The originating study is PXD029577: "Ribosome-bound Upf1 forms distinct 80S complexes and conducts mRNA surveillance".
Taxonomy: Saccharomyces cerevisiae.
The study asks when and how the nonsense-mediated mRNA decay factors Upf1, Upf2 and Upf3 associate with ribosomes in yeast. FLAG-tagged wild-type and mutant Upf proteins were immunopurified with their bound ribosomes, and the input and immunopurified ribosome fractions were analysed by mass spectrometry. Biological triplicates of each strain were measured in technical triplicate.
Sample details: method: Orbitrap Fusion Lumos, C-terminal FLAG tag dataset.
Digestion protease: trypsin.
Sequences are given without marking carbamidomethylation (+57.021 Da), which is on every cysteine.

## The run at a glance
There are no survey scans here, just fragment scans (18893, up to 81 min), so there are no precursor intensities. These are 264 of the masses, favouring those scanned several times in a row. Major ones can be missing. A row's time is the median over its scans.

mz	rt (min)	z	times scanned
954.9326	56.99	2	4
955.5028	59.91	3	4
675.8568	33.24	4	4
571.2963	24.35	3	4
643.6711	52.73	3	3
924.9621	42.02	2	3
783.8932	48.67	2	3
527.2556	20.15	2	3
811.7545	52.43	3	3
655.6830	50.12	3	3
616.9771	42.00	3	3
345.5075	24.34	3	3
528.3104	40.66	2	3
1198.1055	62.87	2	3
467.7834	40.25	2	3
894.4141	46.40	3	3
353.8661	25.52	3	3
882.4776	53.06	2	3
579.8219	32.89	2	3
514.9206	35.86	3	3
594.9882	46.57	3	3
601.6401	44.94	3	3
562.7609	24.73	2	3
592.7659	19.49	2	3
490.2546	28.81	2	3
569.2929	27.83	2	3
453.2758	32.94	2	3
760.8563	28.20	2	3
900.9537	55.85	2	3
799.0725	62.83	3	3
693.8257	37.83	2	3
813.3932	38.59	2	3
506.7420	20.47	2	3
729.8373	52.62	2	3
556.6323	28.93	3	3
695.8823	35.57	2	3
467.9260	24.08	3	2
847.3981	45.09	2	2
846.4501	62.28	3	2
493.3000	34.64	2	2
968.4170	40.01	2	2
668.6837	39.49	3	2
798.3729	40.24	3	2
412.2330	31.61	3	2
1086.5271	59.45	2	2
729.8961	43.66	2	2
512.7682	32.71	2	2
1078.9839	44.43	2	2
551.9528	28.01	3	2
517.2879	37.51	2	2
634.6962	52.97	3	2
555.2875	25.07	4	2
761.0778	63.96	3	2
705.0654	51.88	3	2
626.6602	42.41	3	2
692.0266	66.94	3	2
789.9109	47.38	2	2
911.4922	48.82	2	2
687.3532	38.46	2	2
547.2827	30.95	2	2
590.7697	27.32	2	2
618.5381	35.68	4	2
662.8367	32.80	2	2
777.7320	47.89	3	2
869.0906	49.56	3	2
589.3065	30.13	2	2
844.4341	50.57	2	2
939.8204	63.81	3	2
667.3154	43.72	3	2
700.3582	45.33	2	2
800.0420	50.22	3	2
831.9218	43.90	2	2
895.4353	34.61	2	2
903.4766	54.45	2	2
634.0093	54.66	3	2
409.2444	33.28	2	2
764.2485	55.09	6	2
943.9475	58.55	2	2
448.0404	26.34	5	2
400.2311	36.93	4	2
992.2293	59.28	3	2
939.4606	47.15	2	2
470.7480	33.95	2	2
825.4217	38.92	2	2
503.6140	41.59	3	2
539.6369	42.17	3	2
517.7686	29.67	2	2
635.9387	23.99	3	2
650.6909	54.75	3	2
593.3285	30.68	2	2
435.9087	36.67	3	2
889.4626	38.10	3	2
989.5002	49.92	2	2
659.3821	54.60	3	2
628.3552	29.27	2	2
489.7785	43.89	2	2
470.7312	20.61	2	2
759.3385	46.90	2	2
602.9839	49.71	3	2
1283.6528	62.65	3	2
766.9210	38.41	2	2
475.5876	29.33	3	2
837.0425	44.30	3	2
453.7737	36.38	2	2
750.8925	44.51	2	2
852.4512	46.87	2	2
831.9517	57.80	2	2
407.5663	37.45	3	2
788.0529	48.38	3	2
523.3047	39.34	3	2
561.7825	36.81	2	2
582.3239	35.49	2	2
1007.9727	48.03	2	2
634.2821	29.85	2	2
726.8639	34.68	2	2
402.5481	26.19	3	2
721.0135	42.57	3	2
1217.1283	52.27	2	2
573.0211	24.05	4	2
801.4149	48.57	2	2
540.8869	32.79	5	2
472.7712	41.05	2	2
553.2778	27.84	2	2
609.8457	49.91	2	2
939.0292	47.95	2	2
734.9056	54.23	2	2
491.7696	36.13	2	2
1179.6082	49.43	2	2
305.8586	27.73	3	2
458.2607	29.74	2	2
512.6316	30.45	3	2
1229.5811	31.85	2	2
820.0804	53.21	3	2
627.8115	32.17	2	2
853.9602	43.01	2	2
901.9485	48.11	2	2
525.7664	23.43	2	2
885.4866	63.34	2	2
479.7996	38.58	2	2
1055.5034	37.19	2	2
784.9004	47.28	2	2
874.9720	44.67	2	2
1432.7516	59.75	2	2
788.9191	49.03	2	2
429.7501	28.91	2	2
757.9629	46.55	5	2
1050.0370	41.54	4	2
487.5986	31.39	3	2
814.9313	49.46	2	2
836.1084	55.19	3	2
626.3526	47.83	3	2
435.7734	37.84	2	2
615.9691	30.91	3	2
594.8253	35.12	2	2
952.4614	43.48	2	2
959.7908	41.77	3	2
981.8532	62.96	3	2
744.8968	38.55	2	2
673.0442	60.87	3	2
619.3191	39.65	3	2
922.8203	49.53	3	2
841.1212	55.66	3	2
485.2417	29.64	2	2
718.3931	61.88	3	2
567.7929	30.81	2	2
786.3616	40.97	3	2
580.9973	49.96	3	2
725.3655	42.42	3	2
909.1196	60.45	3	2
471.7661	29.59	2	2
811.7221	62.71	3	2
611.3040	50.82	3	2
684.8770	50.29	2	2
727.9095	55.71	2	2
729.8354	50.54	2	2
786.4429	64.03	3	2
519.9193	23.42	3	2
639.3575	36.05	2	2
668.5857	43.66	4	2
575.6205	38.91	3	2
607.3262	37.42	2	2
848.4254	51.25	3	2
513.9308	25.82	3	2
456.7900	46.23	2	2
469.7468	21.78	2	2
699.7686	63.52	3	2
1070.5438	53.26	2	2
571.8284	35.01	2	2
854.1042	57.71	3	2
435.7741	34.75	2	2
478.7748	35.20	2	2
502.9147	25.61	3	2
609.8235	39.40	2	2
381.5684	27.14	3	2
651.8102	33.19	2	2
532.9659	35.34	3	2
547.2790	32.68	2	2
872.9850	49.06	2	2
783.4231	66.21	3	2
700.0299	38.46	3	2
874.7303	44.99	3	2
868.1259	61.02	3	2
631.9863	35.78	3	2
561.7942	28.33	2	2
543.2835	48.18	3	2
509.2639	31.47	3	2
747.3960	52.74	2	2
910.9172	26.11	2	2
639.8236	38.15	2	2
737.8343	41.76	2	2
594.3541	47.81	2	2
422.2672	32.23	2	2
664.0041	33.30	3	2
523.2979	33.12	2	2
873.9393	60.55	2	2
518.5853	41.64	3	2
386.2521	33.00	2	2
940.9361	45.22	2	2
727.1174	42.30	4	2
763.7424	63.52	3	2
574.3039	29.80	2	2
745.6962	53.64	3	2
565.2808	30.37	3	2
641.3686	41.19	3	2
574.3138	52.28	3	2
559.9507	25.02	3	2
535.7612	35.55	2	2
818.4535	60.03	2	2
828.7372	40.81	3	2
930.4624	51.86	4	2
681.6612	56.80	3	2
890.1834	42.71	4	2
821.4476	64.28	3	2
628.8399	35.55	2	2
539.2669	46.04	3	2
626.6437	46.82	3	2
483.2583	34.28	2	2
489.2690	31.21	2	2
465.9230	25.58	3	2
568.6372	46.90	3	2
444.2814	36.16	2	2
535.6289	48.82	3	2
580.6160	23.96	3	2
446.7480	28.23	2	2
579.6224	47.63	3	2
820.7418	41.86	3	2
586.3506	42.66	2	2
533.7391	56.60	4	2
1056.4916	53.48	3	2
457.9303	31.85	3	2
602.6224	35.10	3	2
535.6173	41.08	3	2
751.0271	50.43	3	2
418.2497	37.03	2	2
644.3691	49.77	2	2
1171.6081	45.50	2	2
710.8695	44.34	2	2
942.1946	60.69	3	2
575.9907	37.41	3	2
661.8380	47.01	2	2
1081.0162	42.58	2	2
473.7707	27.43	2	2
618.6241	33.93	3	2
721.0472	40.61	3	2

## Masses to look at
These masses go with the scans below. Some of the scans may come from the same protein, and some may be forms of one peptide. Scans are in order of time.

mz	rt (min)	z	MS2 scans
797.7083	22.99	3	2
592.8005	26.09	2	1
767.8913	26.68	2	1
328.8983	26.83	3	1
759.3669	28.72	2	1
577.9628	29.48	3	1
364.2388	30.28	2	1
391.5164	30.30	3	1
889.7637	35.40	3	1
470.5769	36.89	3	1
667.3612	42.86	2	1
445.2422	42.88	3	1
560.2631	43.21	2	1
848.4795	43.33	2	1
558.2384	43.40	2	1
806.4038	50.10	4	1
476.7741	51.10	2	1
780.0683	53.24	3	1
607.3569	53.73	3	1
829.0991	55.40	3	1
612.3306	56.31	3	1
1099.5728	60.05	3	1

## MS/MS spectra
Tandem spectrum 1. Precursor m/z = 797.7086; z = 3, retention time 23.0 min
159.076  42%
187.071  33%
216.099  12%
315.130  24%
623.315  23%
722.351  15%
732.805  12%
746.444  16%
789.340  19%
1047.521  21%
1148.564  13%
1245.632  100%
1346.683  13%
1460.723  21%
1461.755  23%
Hits:
#1 DAQGEESTINTPTGDESGEVVKK	strong, 90%
Source protein: Nucleolar protein 13 (NOP13, P53883)
Ion assignments:
m/z 159.076: a2+
m/z 187.071: b2+
m/z 216.099: int(NT)
m/z 315.130: b3+
m/z 623.315: y12++
m/z 722.351: y14-NH3++
m/z 746.444: y7+
m/z 1047.521: y10+
m/z 1148.564: y11+
m/z 1245.632: y12+
m/z 1346.683: y13+
m/z 1460.723: y14+

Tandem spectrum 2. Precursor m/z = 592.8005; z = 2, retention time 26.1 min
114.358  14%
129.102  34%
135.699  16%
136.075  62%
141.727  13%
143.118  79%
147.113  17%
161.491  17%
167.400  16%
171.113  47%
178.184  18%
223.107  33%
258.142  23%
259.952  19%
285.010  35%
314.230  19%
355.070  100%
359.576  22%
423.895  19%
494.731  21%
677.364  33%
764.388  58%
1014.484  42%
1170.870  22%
Hits:
#1 AVSYSGPYNVK	very strong, 99%
Source protein: Trafficking protein particle complex II-specific subunit 120 (TRS120, Q04183)
Ion assignments:
m/z 129.102: y1-H2O+
m/z 136.075: Imm-Y
m/z 143.118: a2+
m/z 147.113: y1+
m/z 171.113: b2+
m/z 258.142: b3+
m/z 677.364: y6+
m/z 764.388: y7+
m/z 1014.484: y9+

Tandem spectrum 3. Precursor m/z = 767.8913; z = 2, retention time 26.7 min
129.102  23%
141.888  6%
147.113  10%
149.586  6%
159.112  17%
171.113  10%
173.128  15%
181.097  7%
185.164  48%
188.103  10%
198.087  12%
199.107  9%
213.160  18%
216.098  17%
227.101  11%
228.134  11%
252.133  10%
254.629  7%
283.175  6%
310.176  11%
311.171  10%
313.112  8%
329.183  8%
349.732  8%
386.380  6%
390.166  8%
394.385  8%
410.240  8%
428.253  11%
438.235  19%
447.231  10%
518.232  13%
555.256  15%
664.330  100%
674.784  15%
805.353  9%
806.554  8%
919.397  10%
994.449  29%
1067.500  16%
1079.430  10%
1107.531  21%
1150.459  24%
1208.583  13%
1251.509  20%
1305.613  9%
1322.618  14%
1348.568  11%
Hits:
#1 VINTLNTDPEYQK	very strong, 99%
Source protein: MAP kinase kinase MKK1/SSP32 (MKK1, P32490)
Ion assignments:
m/z 129.102: y1-H2O+
m/z 147.113: y1+
m/z 185.164: a2+
m/z 188.103: int(NT-CO)
m/z 198.087: int(NT-H2O)
m/z 199.107: int(PE-CO)
m/z 213.160: b2+
m/z 216.098: int(NT)
m/z 227.101: int(PE)
m/z 228.134: int(IN)
m/z 310.176: b3-NH3+
m/z 311.171: int(INT-H2O)
m/z 329.183: int(INT)
m/z 390.166: int(PEY)
m/z 410.240: b4-H2O+
m/z 428.253: b4+
m/z 438.235: y3+
m/z 664.330: y5+
m/z 994.449: y8+
m/z 1107.531: y9+
m/z 1208.583: y10+
m/z 1322.618: y11+

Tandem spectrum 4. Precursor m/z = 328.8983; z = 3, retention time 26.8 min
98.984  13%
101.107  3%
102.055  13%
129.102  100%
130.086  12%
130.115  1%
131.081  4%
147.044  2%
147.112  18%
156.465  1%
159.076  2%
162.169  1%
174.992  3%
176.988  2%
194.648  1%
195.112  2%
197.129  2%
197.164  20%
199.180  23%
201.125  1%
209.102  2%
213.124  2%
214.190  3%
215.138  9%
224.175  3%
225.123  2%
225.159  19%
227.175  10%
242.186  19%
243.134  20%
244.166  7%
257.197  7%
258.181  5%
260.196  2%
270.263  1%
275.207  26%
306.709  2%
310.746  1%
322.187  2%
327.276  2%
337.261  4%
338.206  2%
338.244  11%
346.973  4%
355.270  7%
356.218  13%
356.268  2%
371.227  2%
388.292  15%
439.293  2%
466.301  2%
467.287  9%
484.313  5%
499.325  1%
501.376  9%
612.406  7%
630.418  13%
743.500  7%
Hits:
#1 KLLELLKK	moderate, 70%
#2 KILEILKK	very weak, 25%
The I/L forms fit the peaks equally well.
Source protein: ATP-dependent RNA helicase DBP3 (DBP3, P20447) (or a close relative)
Ion assignments under the best match:
m/z 101.107: a1+
m/z 102.055: Imm-E
m/z 129.102: y1-H2O+
m/z 130.086: y1-NH3+
m/z 147.112: y1+
m/z 194.648: y3++
m/z 199.180: int(LL-CO)
m/z 214.190: a2+
m/z 215.138: int(LE-CO)
m/z 224.175: b2-H2O+
m/z 225.123: int(LE-H2O)
m/z 225.159: b2-NH3+
m/z 227.175: int(LL)
m/z 242.186: b2+
m/z 243.134: int(LE)
m/z 257.197: y2-H2O+
m/z 258.181: y2-NH3+
m/z 275.207: y2+
m/z 306.709: y5-H2O++
m/z 327.276: a3+
m/z 337.261: b3-H2O+
m/z 338.206: int(LLE-H2O)
m/z 338.244: b3-NH3+
m/z 355.270: b3+
m/z 356.218: int(LLE)
m/z 388.292: y3+
m/z 466.301: b4-H2O+
m/z 467.287: b4-NH3+
m/z 484.313: b4+
m/z 501.376: y4+
m/z 612.406: y5-H2O+
m/z 630.418: y5+
m/z 743.500: y6+

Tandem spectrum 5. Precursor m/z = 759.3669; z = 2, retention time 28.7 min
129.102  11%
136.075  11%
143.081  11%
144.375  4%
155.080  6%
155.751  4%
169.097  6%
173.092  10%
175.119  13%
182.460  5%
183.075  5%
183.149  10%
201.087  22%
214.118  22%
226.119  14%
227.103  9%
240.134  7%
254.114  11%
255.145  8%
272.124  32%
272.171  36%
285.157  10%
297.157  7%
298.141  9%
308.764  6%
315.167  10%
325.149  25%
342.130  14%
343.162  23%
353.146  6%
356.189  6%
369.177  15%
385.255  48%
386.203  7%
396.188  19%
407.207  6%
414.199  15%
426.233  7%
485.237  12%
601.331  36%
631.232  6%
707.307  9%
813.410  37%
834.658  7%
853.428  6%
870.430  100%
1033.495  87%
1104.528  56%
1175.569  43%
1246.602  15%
Hits:
#1 EAAAAAYGPDTDIPR	very strong, 99%
Source protein: Serine/threonine-protein kinase SCH9 (SCH9, P11792)
Ion assignments:
m/z 136.075: Imm-Y
m/z 143.081: int(AA)
m/z 155.080: int(GP)
m/z 173.092: a2+
m/z 175.119: y1+
m/z 183.075: b2-H2O+
m/z 201.087: b2+
m/z 214.118: int(AAA)
m/z 254.114: b3-H2O+
m/z 255.145: y2-NH3+
m/z 272.124: b3+
m/z 272.171: y2+
m/z 285.157: int(AAAA)
m/z 315.167: a4+
m/z 325.149: b4-H2O+
m/z 343.162: b4+
m/z 385.255: y3+
m/z 386.203: a5+
m/z 396.188: b5-H2O+
m/z 407.207: y7++
m/z 414.199: b5+
m/z 485.237: b6+
m/z 601.331: y5+
m/z 813.410: y7+
m/z 870.430: y8+
m/z 1033.495: y9+
m/z 1104.528: y10+
m/z 1175.569: y11+
m/z 1246.602: y12+

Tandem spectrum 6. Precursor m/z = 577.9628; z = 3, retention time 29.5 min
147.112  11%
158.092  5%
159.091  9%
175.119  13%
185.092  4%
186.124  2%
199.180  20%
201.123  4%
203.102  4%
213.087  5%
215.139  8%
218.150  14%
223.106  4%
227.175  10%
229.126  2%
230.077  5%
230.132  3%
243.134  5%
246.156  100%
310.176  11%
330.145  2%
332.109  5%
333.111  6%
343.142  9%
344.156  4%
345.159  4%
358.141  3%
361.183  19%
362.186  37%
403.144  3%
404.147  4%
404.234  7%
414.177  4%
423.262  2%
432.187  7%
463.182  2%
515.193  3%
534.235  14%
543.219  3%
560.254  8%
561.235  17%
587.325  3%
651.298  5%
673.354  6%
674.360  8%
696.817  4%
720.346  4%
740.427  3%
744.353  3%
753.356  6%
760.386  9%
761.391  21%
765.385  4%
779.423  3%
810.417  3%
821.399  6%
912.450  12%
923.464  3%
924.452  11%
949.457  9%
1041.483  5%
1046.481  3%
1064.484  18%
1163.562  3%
Hits:
#1 LLLDNVDGATNSDKEK	very strong, 99%
Source protein: CCR4-associated factor 4 (CAF4, P36130)
Ion assignments:
m/z 147.112: y1+
m/z 199.180: a2+
m/z 227.175: b2+
m/z 696.817: y13++
m/z 720.346: y6+
m/z 744.353: y14-H2O++
m/z 753.356: y14++
m/z 821.399: y7+
m/z 949.457: y9+
m/z 1046.481: y10-H2O+
m/z 1064.484: y10+
m/z 1163.562: y11+

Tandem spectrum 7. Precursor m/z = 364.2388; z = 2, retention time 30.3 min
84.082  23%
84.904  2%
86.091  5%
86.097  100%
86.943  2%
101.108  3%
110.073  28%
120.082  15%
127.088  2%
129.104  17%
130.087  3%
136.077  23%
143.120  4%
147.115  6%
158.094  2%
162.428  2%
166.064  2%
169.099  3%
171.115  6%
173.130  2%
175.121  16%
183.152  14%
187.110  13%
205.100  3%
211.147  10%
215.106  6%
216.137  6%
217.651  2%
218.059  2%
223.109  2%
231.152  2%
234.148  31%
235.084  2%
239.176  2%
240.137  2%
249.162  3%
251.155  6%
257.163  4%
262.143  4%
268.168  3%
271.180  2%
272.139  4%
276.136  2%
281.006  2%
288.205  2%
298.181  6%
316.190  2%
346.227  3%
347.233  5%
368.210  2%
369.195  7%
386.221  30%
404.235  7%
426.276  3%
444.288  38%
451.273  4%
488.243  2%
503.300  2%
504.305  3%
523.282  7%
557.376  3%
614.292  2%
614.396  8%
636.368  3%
Hits:
#1 LGIPLSK	very strong, 99%
Source protein: Ribose-phosphate pyrophosphokinase 4 (PRS4, P38063)
Ion assignments:
m/z 84.082: Imm-K-NH3
m/z 86.097: Imm-L/I
m/z 101.108: Imm-K
m/z 129.104: y1-H2O+
m/z 130.087: y1-NH3+
m/z 143.120: a2+
m/z 147.115: y1+
m/z 171.115: b2+
m/z 216.137: y2-H2O+
m/z 234.148: y2+
m/z 268.168: int(GIP)
m/z 298.181: int(PLS)
m/z 347.233: y3+
m/z 426.276: y4-H2O+
m/z 444.288: y4+
m/z 557.376: y5+
m/z 614.396: y6+

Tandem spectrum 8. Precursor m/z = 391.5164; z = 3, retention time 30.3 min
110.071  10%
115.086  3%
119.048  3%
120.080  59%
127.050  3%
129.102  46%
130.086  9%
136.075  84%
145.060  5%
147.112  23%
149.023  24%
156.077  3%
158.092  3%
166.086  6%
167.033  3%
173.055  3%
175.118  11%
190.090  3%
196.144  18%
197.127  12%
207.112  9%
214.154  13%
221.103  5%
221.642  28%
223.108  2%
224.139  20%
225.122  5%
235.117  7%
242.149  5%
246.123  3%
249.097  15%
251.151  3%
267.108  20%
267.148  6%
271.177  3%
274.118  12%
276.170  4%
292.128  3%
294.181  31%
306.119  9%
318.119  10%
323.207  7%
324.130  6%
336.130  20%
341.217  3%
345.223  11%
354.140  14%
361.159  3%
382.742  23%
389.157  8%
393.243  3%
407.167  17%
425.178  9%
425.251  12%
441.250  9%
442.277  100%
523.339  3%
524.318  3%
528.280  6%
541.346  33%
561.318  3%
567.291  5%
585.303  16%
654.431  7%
Hits:
#1 EHSAYGSFFK	very strong, 99%
Source protein: ATP-dependent RNA helicase DBP3 (DBP3, P20447)
Ion assignments:
m/z 110.071: Imm-H
m/z 120.080: Imm-F
m/z 127.050: int(GS-H2O)
m/z 129.102: y1-H2O+
m/z 130.086: y1-NH3+
m/z 136.075: Imm-Y
m/z 145.060: int(GS)
m/z 147.112: y1+
m/z 249.097: b2-H2O+
m/z 267.108: b2+
m/z 276.170: y2-H2O+
m/z 292.128: int(AYG)
m/z 294.181: y2+
m/z 336.130: b3-H2O+
m/z 354.140: b3+
m/z 407.167: b4-H2O+
m/z 425.178: b4+
m/z 441.250: y3+
m/z 528.280: y4+
m/z 567.291: y5-H2O+
m/z 585.303: y5+
Probably mixed in: QLVPGLR/2 at m/z 391.75, with y1+ 175.118, b2+ 242.149, b3+ 341.217, y3+ 345.223, y4+ 442.277, y5+ 541.346, y6+ 654.431

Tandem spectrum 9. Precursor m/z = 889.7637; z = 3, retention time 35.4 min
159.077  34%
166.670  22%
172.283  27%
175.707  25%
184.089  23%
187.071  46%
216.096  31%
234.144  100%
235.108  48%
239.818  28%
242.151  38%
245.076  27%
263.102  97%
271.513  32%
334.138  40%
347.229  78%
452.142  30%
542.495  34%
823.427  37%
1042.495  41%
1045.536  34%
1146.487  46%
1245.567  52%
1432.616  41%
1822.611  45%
Hits:
#1 FDADESQASASAVTDRQDDVLVISK	strong, 90%
Source protein: U3 small nucleolar RNA-associated protein 16 (BUD21, Q08492)
Ion assignments:
m/z 159.077: int(AS)
m/z 187.071: int(DA)
m/z 216.096: int(SQ)
m/z 234.144: y2+
m/z 235.108: a2+
m/z 245.076: int(DE)
m/z 263.102: b2+
m/z 334.138: b3+
m/z 347.229: y3+
m/z 1045.536: y20++

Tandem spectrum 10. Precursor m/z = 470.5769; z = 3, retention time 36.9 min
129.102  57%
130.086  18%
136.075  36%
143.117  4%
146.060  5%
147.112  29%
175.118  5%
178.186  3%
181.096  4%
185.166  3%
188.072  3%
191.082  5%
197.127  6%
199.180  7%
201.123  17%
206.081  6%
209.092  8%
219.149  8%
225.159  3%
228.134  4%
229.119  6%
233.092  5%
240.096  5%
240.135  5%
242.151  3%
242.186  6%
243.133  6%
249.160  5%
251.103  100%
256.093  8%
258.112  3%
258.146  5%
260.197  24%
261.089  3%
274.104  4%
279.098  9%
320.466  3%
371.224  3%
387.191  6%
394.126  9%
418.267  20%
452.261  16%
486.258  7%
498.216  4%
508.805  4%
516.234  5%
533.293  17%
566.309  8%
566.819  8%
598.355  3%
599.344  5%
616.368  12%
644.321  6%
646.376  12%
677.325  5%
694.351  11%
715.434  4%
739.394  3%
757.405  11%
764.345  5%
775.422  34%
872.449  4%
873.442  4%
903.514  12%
Hits:
#1 DYDLKEIDSAIK	very strong, 99%
Source protein: SRP-independent targeting protein 3 (PHO88, P38264)
Ion assignments:
m/z 129.102: y1-H2O+
m/z 130.086: y1-NH3+
m/z 136.075: Imm-Y
m/z 147.112: y1+
m/z 201.123: y4-NH3++
m/z 229.119: int(DL)
m/z 242.186: y2-H2O+
m/z 243.133: int(EI)
m/z 251.103: a2+
m/z 256.093: int(DSA-H2O)
m/z 258.146: y5-H2O++
m/z 260.197: y2+
m/z 261.089: b2-H2O+
m/z 274.104: int(DSA)
m/z 279.098: b2+
m/z 387.191: int(IDSA)
m/z 394.126: b3+
m/z 418.267: y4+
m/z 452.261: y8++
m/z 486.258: int(DLKE)
m/z 508.805: y9++
m/z 533.293: y5+
m/z 566.309: y10++
m/z 646.376: y6+
m/z 757.405: y7-H2O+
m/z 764.345: b6+
m/z 775.422: y7+
m/z 903.514: y8+

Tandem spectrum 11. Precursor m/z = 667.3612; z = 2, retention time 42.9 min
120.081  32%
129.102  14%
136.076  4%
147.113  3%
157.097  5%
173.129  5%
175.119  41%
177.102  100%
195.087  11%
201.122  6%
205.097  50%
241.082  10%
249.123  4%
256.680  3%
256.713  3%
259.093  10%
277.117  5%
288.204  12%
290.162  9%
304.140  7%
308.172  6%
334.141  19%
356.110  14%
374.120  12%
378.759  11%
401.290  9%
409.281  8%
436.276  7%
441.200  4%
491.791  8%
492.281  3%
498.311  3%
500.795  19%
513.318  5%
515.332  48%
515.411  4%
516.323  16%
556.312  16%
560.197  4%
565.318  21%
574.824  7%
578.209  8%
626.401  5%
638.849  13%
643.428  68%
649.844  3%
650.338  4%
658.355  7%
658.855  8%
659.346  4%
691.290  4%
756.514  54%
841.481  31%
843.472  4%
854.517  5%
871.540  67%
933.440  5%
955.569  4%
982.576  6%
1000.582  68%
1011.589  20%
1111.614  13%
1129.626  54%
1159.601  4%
Hits:
#1 GFEEDIKNIIR	very strong, 99%
Source protein: ATP-dependent RNA helicase DBP3 (DBP3, P20447)
Ion assignments:
m/z 120.081: Imm-F
m/z 175.119: y1+
m/z 177.102: a2+
m/z 205.097: b2+
m/z 241.082: int(EE-H2O)
m/z 249.123: int(FE-CO)
m/z 259.093: int(EE)
m/z 277.117: int(FE)
m/z 288.204: y2+
m/z 334.141: b3+
m/z 356.110: int(EED-H2O)
m/z 374.120: int(EED)
m/z 378.759: y6++
m/z 401.290: y3+
m/z 436.276: y7++
m/z 491.791: y8-H2O++
m/z 492.281: y8-NH3++
m/z 498.311: y4-NH3+
m/z 500.795: y8++
m/z 515.332: y4+
m/z 556.312: y9-H2O++
m/z 560.197: b5-H2O+
m/z 565.318: y9++
m/z 578.209: b5+
m/z 626.401: y5-NH3+
m/z 638.849: y10++
m/z 643.428: y5+
m/z 658.355: parent-H2O++
m/z 658.855: parent-NH3++
m/z 691.290: b6+
m/z 756.514: y6+
m/z 854.517: y7-NH3+
m/z 871.540: y7+
m/z 933.440: b8+
m/z 982.576: y8-H2O+
m/z 1000.582: y8+
m/z 1111.614: y9-H2O+
m/z 1129.626: y9+
m/z 1159.601: b10+

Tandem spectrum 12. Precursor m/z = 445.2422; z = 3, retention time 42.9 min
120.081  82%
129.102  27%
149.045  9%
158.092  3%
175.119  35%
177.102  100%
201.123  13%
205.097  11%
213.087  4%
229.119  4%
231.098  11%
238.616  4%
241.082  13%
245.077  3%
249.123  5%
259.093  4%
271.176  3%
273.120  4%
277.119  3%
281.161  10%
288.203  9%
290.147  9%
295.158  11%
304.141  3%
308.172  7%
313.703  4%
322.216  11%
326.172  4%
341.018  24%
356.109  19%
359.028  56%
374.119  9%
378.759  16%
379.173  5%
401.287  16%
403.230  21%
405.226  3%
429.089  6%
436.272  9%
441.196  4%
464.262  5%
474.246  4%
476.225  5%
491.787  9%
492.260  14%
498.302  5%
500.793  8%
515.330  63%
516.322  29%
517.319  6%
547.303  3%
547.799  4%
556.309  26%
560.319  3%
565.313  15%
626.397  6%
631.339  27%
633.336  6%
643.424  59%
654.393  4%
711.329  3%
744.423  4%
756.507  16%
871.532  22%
Same neutral mass as scan 11, at another charge and at about the same time. Recurring here: scan 11's y4+, y5+, y6+, y6++, y7+, y7++, y8++ and y9++.
Hits:
#1 GFEEDIKNIIR	very strong, 99%
Source protein: ATP-dependent RNA helicase DBP3 (DBP3, P20447)
Ion assignments:
m/z 120.081: Imm-F
m/z 158.092: y1-NH3+
m/z 175.119: y1+
m/z 177.102: a2+
m/z 201.123: int(DI-CO)
m/z 205.097: b2+
m/z 229.119: int(DI)
m/z 231.098: int(EE-CO)
m/z 241.082: int(EE-H2O)
m/z 245.077: int(ED)
m/z 249.123: int(FE-CO)
m/z 259.093: int(EE)
m/z 271.176: y2-NH3+
m/z 277.119: int(FE)
m/z 288.203: y2+
m/z 313.703: y5-NH3++
m/z 322.216: y5++
m/z 356.109: int(EED-H2O)
m/z 374.119: int(EED)
m/z 378.759: y6++
m/z 401.287: y3+
m/z 436.272: y7++
m/z 491.787: y8-H2O++
m/z 498.302: y4-NH3+
m/z 500.793: y8++
m/z 515.330: y4+
m/z 556.309: y9-H2O++
m/z 565.313: y9++
m/z 626.397: y5-NH3+
m/z 643.424: y5+
m/z 756.507: y6+
m/z 871.532: y7+

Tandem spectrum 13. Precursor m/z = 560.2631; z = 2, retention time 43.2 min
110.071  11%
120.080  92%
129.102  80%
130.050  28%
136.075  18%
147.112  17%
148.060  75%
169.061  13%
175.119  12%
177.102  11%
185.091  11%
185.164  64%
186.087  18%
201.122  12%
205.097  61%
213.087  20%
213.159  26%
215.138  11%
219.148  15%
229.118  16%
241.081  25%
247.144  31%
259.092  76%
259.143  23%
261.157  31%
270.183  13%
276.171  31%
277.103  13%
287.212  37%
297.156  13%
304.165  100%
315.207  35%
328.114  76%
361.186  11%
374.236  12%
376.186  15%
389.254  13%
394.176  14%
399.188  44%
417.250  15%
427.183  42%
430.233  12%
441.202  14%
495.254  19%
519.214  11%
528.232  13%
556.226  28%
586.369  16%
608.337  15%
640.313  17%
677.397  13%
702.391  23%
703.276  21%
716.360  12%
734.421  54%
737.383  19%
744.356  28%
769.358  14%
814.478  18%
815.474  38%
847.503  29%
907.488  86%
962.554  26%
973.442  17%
Hits:
#1 FGVLPDDVEE	very strong, 99%
Source protein: Shuttling pre-60S factor ECM1 (ECM1, P39715)
Ion assignments:
m/z 120.080: Imm-F
m/z 130.050: y1-H2O+
m/z 148.060: y1+
m/z 177.102: a2+
m/z 205.097: b2+
m/z 259.092: y2-H2O+
m/z 270.183: int(GVL)
m/z 276.171: a3+
m/z 277.103: y2+
m/z 304.165: b3+
m/z 328.114: int(PDD)
m/z 389.254: a4+
m/z 417.250: b4+
m/z 427.183: int(PDDV)
m/z 556.226: int(PDDVE)
m/z 703.276: y6+
m/z 716.360: a7+
m/z 744.356: b7+

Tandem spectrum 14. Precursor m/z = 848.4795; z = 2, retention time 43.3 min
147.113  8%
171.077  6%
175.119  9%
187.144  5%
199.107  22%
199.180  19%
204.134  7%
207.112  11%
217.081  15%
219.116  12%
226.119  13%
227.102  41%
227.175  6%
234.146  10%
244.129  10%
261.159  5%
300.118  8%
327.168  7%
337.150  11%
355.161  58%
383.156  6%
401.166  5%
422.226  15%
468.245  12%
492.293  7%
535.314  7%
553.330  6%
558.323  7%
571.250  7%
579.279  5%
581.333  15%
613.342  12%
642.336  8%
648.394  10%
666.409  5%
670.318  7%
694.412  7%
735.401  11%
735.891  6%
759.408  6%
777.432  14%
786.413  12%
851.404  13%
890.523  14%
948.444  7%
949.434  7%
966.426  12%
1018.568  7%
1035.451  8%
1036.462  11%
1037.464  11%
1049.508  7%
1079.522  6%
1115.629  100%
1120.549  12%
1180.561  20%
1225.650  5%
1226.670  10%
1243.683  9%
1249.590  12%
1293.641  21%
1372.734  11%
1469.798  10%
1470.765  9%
Hits:
#1 ILPEQPQLELLSTSK	very strong, 99%
Source protein: Trafficking protein particle complex II-specific subunit 120 (TRS120, Q04183)
Ion assignments:
m/z 147.113: y1+
m/z 199.180: a2+
m/z 227.175: b2+
m/z 234.146: y2+
m/z 337.150: int(PEQ-H2O)
m/z 355.161: int(PEQ)
m/z 422.226: y4+
m/z 468.245: int(LPEQ)
m/z 535.314: y5+
m/z 558.323: y10++
m/z 581.333: b5+
m/z 613.342: y11-H2O++
m/z 648.394: y6+
m/z 694.412: int(PQLELL)
m/z 735.401: y13++
m/z 777.432: y7+
m/z 890.523: y8+
m/z 1018.568: y9+
m/z 1115.629: y10+
m/z 1226.670: y11-NH3+
m/z 1243.683: y11+
m/z 1372.734: y12+
m/z 1469.798: y13+

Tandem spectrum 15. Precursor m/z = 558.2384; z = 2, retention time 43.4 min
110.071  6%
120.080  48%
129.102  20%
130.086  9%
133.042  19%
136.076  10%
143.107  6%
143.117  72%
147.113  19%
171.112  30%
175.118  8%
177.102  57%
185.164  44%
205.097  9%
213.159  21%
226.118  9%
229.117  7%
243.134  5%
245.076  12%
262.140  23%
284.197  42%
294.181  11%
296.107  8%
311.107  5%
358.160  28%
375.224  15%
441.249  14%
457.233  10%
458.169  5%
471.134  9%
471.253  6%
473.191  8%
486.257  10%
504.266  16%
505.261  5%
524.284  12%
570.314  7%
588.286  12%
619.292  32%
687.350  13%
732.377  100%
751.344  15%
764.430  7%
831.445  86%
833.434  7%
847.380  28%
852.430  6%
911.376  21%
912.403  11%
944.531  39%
Hits:
#1 GFCYM[Oxidation]FFK	very strong, 99%
Source protein: Nucleolar protein 13 (NOP13, P53883)
Ion assignments:
m/z 120.080: Imm-F
m/z 129.102: y1-H2O+
m/z 130.086: y1-NH3+
m/z 133.042: Imm-C(cam)
m/z 136.076: Imm-Y
m/z 147.113: y1+
m/z 177.102: a2+
m/z 205.097: b2+
m/z 294.181: y2+
m/z 441.249: y3+
m/z 471.134: int(CYM[Oxidation])
m/z 524.284: y4-CH4SO+
m/z 588.286: y4+
m/z 687.350: y5-CH4SO+
m/z 751.344: y5+
m/z 847.380: y6-CH4SO+
m/z 911.376: y6+
Probably mixed in: GIIVLDEIDK/2 at m/z 557.82, with b2+ 171.112, y2+ 262.140, b3+ 284.197, y3+ 375.224, y4+ 504.266, y5+ 619.292, y6+ 732.377, y7+ 831.445, y8+ 944.531

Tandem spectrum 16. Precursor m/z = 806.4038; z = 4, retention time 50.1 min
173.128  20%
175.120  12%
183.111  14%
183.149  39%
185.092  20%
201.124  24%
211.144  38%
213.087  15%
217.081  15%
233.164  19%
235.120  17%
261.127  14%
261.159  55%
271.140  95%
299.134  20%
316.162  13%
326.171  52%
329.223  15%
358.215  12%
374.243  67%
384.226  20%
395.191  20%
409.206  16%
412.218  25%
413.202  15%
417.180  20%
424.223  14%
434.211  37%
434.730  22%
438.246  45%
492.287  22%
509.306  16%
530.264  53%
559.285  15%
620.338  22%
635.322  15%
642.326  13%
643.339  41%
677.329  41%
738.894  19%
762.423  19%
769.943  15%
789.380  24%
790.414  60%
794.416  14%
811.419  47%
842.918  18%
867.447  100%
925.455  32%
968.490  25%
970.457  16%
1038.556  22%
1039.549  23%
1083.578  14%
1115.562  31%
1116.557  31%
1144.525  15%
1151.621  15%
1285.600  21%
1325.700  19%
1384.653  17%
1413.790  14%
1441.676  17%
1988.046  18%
Hits:
#1 LSEFNEIHLSDVTPIDSPIFTPQGFPHGK	strong, 90%
Source protein: Trafficking protein particle complex II-specific subunit 120 (TRS120, Q04183)
Ion assignments:
m/z 173.128: a2+
m/z 183.111: b2-H2O+
m/z 201.124: b2+
m/z 326.171: int(PID)
m/z 413.202: int(DVTP)
m/z 438.246: y4+
m/z 642.326: y6+
m/z 867.447: y8+
m/z 968.490: y9+
m/z 970.457: b8+
m/z 1115.562: y10+
m/z 1116.557: y10+ M+1
m/z 1285.600: b11+
m/z 1325.700: y12+
m/z 1384.653: b12+

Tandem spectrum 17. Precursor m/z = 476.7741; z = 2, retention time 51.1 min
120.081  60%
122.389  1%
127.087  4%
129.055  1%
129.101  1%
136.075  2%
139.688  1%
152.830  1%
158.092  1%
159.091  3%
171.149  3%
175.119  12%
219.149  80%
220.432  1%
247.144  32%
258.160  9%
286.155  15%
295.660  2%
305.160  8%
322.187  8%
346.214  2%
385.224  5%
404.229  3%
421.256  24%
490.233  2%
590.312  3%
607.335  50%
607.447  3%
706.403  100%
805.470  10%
Hits:
#1 FVVWVFR	very strong, 99%
Source protein: Large ribosomal subunit protein mL38 (MRPL35, Q06678)
Ion assignments:
m/z 120.081: Imm-F
m/z 158.092: y1-NH3+
m/z 159.091: Imm-W
m/z 175.119: y1+
m/z 219.149: a2+
m/z 247.144: b2+
m/z 258.160: int(VW-CO)
m/z 286.155: int(VW)
m/z 295.660: y4-NH3++
m/z 305.160: y2-NH3+
m/z 322.187: y2+
m/z 346.214: b3+
m/z 385.224: int(VVW)
m/z 404.229: y3-NH3+
m/z 421.256: y3+
m/z 590.312: y4-NH3+
m/z 607.335: y4+
m/z 706.403: y5+
m/z 805.470: y6+

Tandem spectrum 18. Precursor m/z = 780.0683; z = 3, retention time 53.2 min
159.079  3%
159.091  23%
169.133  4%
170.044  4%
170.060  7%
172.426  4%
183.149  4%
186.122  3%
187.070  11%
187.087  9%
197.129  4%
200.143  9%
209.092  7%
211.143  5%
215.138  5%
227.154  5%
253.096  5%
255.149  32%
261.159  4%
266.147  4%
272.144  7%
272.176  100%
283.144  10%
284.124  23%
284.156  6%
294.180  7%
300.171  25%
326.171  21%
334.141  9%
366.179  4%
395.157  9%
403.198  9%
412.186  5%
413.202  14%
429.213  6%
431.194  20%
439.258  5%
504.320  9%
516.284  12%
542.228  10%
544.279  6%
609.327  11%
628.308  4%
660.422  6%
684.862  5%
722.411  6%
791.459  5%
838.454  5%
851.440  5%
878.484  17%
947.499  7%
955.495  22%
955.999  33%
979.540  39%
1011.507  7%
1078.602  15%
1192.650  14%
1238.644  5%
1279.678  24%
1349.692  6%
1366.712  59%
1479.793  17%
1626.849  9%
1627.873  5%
Hits:
#1 WIEPGEFLSSNVTSMRPIFK	very strong, 99%
Source protein: Large ribosomal subunit protein mL38 (MRPL35, Q06678)
Ion assignments:
m/z 159.091: Imm-W
m/z 183.149: int(PI-CO)
m/z 187.070: int(GE)
m/z 211.143: int(PI)
m/z 261.159: int(FL)
m/z 272.176: a2+
m/z 284.124: int(EPG)
m/z 294.180: y2+
m/z 300.171: b2+
m/z 334.141: int(GEF)
m/z 429.213: b3+
m/z 431.194: int(PGEF)
m/z 504.320: y4+
m/z 544.279: int(PGEFL)
m/z 660.422: y5+
m/z 791.459: y6+
m/z 878.484: y7+
m/z 955.495: y17++
m/z 955.999: y17++ M+1
m/z 979.540: y8+
m/z 1011.507: y18-NH3++
m/z 1078.602: y9+
m/z 1192.650: y10+
m/z 1279.678: y11+
m/z 1349.692: y12-NH3+
m/z 1366.712: y12+
m/z 1479.793: y13+
m/z 1626.849: y14+

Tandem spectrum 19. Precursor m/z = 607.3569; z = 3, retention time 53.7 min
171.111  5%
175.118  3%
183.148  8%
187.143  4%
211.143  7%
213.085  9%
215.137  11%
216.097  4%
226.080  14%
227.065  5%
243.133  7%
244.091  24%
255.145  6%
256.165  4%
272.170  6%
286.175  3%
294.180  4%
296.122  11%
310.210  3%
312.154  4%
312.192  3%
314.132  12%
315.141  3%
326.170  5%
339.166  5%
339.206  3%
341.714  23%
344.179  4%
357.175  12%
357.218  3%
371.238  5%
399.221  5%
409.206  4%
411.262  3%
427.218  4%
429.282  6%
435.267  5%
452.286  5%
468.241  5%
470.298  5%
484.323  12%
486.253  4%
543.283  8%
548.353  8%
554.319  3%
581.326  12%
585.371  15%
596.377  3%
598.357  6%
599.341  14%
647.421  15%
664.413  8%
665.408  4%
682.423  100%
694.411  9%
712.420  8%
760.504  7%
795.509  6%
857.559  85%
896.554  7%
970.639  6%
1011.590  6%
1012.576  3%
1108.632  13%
Hits:
#1 LETLAAIPDTLPTLVPR	very strong, 99%
Source protein: Large ribosomal subunit protein mL38 (MRPL35, Q06678)
Ion assignments:
m/z 175.118: y1+
m/z 183.148: int(IP-CO)
m/z 211.143: int(IP)
m/z 213.085: int(PD)
m/z 215.137: a2+
m/z 243.133: b2+
m/z 255.145: y2-NH3+
m/z 256.165: int(LAA)
m/z 272.170: y2+
m/z 286.175: int(TLA)
m/z 294.180: int(TLP-H2O)
m/z 296.122: int(PDT-H2O)
m/z 310.210: int(LVP)
m/z 312.192: int(TLP)
m/z 314.132: int(PDT)
m/z 326.170: b3-H2O+
m/z 341.714: y6++
m/z 344.179: b3+
m/z 371.238: y3+
m/z 411.262: int(PTLV)
m/z 427.218: int(IPDT)
m/z 484.323: y4+
m/z 581.326: b6-H2O+
m/z 585.371: y5+
m/z 599.341: b6+
m/z 664.413: y6-H2O+
m/z 682.423: y6+
m/z 694.411: b7-H2O+
m/z 712.420: b7+
m/z 795.509: y7+
m/z 896.554: y8+
m/z 1011.590: y9+
m/z 1108.632: y10+
Probably mixed in: QDIPIVIIFR/2 at m/z 607.37, with b2+ 244.091, b3+ 357.175, y3+ 435.267, y4+ 548.353, y5+ 647.421, y6+ 760.504, y7+ 857.559, y8+ 970.639

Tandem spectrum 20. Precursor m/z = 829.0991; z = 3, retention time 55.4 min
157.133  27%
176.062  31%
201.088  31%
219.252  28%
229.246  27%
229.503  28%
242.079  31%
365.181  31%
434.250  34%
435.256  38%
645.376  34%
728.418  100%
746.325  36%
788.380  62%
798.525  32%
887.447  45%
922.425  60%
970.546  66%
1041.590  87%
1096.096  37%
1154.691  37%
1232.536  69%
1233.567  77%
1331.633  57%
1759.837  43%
Hits:
#1 KSVNETEVTDEVIAELPEELLK	strong, 90%
Source protein: U3 small nucleolar RNA-associated protein 16 (BUD21, Q08492)
Ion assignments:
m/z 728.418: y6+
m/z 788.380: b7+
m/z 887.447: b8+
m/z 970.546: y8+
m/z 1041.590: y9+
m/z 1331.633: b12+

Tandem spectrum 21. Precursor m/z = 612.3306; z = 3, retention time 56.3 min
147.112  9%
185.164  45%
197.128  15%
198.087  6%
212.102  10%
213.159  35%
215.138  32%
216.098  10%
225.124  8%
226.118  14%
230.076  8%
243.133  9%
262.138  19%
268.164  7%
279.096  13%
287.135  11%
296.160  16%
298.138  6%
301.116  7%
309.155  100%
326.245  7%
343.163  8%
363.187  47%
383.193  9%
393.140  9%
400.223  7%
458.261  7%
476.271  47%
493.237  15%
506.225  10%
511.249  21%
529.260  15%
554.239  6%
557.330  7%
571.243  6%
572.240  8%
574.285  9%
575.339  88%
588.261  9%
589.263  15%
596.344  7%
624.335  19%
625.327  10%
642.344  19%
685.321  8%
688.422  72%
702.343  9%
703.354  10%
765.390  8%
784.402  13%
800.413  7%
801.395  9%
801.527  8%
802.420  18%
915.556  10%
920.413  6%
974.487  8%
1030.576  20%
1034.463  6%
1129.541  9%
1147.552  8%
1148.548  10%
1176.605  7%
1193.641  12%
Hits:
#1 ELASQIYDNLIVLTDK	very strong, 99%
Source protein: ATP-dependent RNA helicase DBP3 (DBP3, P20447)
Ion assignments:
m/z 147.112: y1+
m/z 185.164: int(IV-CO)
m/z 198.087: int(SQ-H2O)
m/z 213.159: int(IV)
m/z 215.138: a2+
m/z 216.098: int(SQ)
m/z 225.124: b2-H2O+
m/z 230.076: int(DN)
m/z 243.133: b2+
m/z 262.138: y2+
m/z 279.096: int(YD)
m/z 287.135: int(ASQ)
m/z 296.160: b3-H2O+
m/z 326.245: int(LIV)
m/z 343.163: int(DNL)
m/z 363.187: y3+
m/z 383.193: b4-H2O+
m/z 393.140: int(YDN)
m/z 458.261: y4-H2O+
m/z 476.271: y4+
m/z 506.225: int(IYDN)
m/z 511.249: b5-H2O+
m/z 529.260: b5+
m/z 557.330: y5-H2O+
m/z 575.339: y5+
m/z 624.335: b6-H2O+
m/z 642.344: b6+
m/z 688.422: y6+
m/z 915.556: y8+
m/z 1030.576: y9+
m/z 1129.541: b10-H2O+
m/z 1147.552: b10+
m/z 1148.548: b10+ M+1
m/z 1176.605: y10-NH3+
m/z 1193.641: y10+

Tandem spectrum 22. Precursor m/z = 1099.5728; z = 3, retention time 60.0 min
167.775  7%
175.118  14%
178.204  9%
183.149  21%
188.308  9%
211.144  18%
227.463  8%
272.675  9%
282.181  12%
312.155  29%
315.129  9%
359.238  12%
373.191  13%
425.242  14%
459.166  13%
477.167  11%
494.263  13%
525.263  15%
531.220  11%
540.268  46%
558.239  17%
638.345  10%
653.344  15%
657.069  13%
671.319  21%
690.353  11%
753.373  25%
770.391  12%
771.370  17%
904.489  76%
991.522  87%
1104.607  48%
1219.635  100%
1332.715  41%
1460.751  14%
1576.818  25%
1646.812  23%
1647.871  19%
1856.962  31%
Hits:
#1 IVCTNTVPVDLDLPIADQIDISPTFAEAIR	strong, 90%
Source protein: Ribose-phosphate pyrophosphokinase 4 (PRS4, P38063)
Ion assignments:
m/z 175.118: y1+
m/z 183.149: int(LP-CO)
m/z 211.144: int(LP)
m/z 282.181: int(PIA)
m/z 312.155: int(PVD)
m/z 315.129: int(ADQ)
m/z 359.238: y3+
m/z 373.191: b3+
m/z 425.242: int(PVDL)
m/z 525.263: int(PIADQ)
m/z 540.268: int(PVDLD)
m/z 671.319: b6-H2O+
m/z 770.391: b7-H2O+
m/z 771.370: b7-NH3+
m/z 904.489: y8+
m/z 991.522: y9+
m/z 1104.607: y10+
m/z 1219.635: y11+
m/z 1332.715: y12+
m/z 1460.751: y13+
m/z 1646.812: y15+
m/z 1856.962: y17+

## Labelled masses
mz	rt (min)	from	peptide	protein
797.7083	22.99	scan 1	DAQGEESTINTPTGDESGEVVKK	NOP13
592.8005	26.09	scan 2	AVSYSGPYNVK	TRS120
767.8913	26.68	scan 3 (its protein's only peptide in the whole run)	VINTLNTDPEYQK	MKK1 (rests on one peptide)
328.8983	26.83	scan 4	KLLELLKK (I or L uncertain)	DBP3 (or a close relative)
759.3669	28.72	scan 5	EAAAAAYGPDTDIPR	SCH9
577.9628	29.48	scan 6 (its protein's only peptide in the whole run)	LLLDNVDGATNSDKEK	CAF4 (rests on one peptide)
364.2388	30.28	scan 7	LGIPLSK	PRS4
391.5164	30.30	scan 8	EHSAYGSFFK	DBP3
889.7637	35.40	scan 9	FDADESQASASAVTDRQDDVLVISK	BUD21
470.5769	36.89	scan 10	DYDLKEIDSAIK	PHO88
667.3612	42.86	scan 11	GFEEDIKNIIR	DBP3
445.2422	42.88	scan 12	GFEEDIKNIIR	DBP3
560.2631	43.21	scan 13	FGVLPDDVEE	ECM1
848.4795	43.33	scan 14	ILPEQPQLELLSTSK	TRS120
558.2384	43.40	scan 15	GFCYM[Oxidation]FFK	NOP13
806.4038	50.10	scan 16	LSEFNEIHLSDVTPIDSPIFTPQGFPHGK	TRS120
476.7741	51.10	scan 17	FVVWVFR	MRPL35
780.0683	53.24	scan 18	WIEPGEFLSSNVTSMRPIFK	MRPL35
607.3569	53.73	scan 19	LETLAAIPDTLPTLVPR	MRPL35
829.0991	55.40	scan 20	KSVNETEVTDEVIAELPEELLK	BUD21
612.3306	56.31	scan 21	ELASQIYDNLIVLTDK	DBP3
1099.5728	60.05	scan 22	IVCTNTVPVDLDLPIADQIDISPTFAEAIR	PRS4

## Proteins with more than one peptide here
- Scans 1 and 15: 2 peptides of Nucleolar protein 13 (NOP13, P53883). These scans cover residues 95-117 and 184-191 of its 403 residues.
- Scans 2, 14 and 16: 3 peptides of Trafficking protein particle complex II-specific subunit 120 (TRS120, Q04183). These scans cover residues 38-66, 764-774 and 843-857 of its 1289 residues.
- Scans 4, 8, 11, 12 and 21: 4 peptides of ATP-dependent RNA helicase DBP3 (DBP3, P20447). These scans cover residues 193-208, 271-281, 344-351 and 500-509 of its 523 residues. 1 of the peptides could also come from a close relative.
- Scans 7 and 22: 2 peptides of Ribose-phosphate pyrophosphokinase 4 (PRS4, P38063). These scans cover residues 33-39 and 280-309 of its 326 residues.
- Scans 9 and 20: 2 peptides of U3 small nucleolar RNA-associated protein 16 (BUD21, Q08492). These scans cover residues 8-32 and 97-118 of its 214 residues.
- Scans 17, 18 and 19: 3 peptides of Large ribosomal subunit protein mL38 (MRPL35, Q06678). These scans cover residues 159-175, 191-210 and 289-295 of its 367 residues.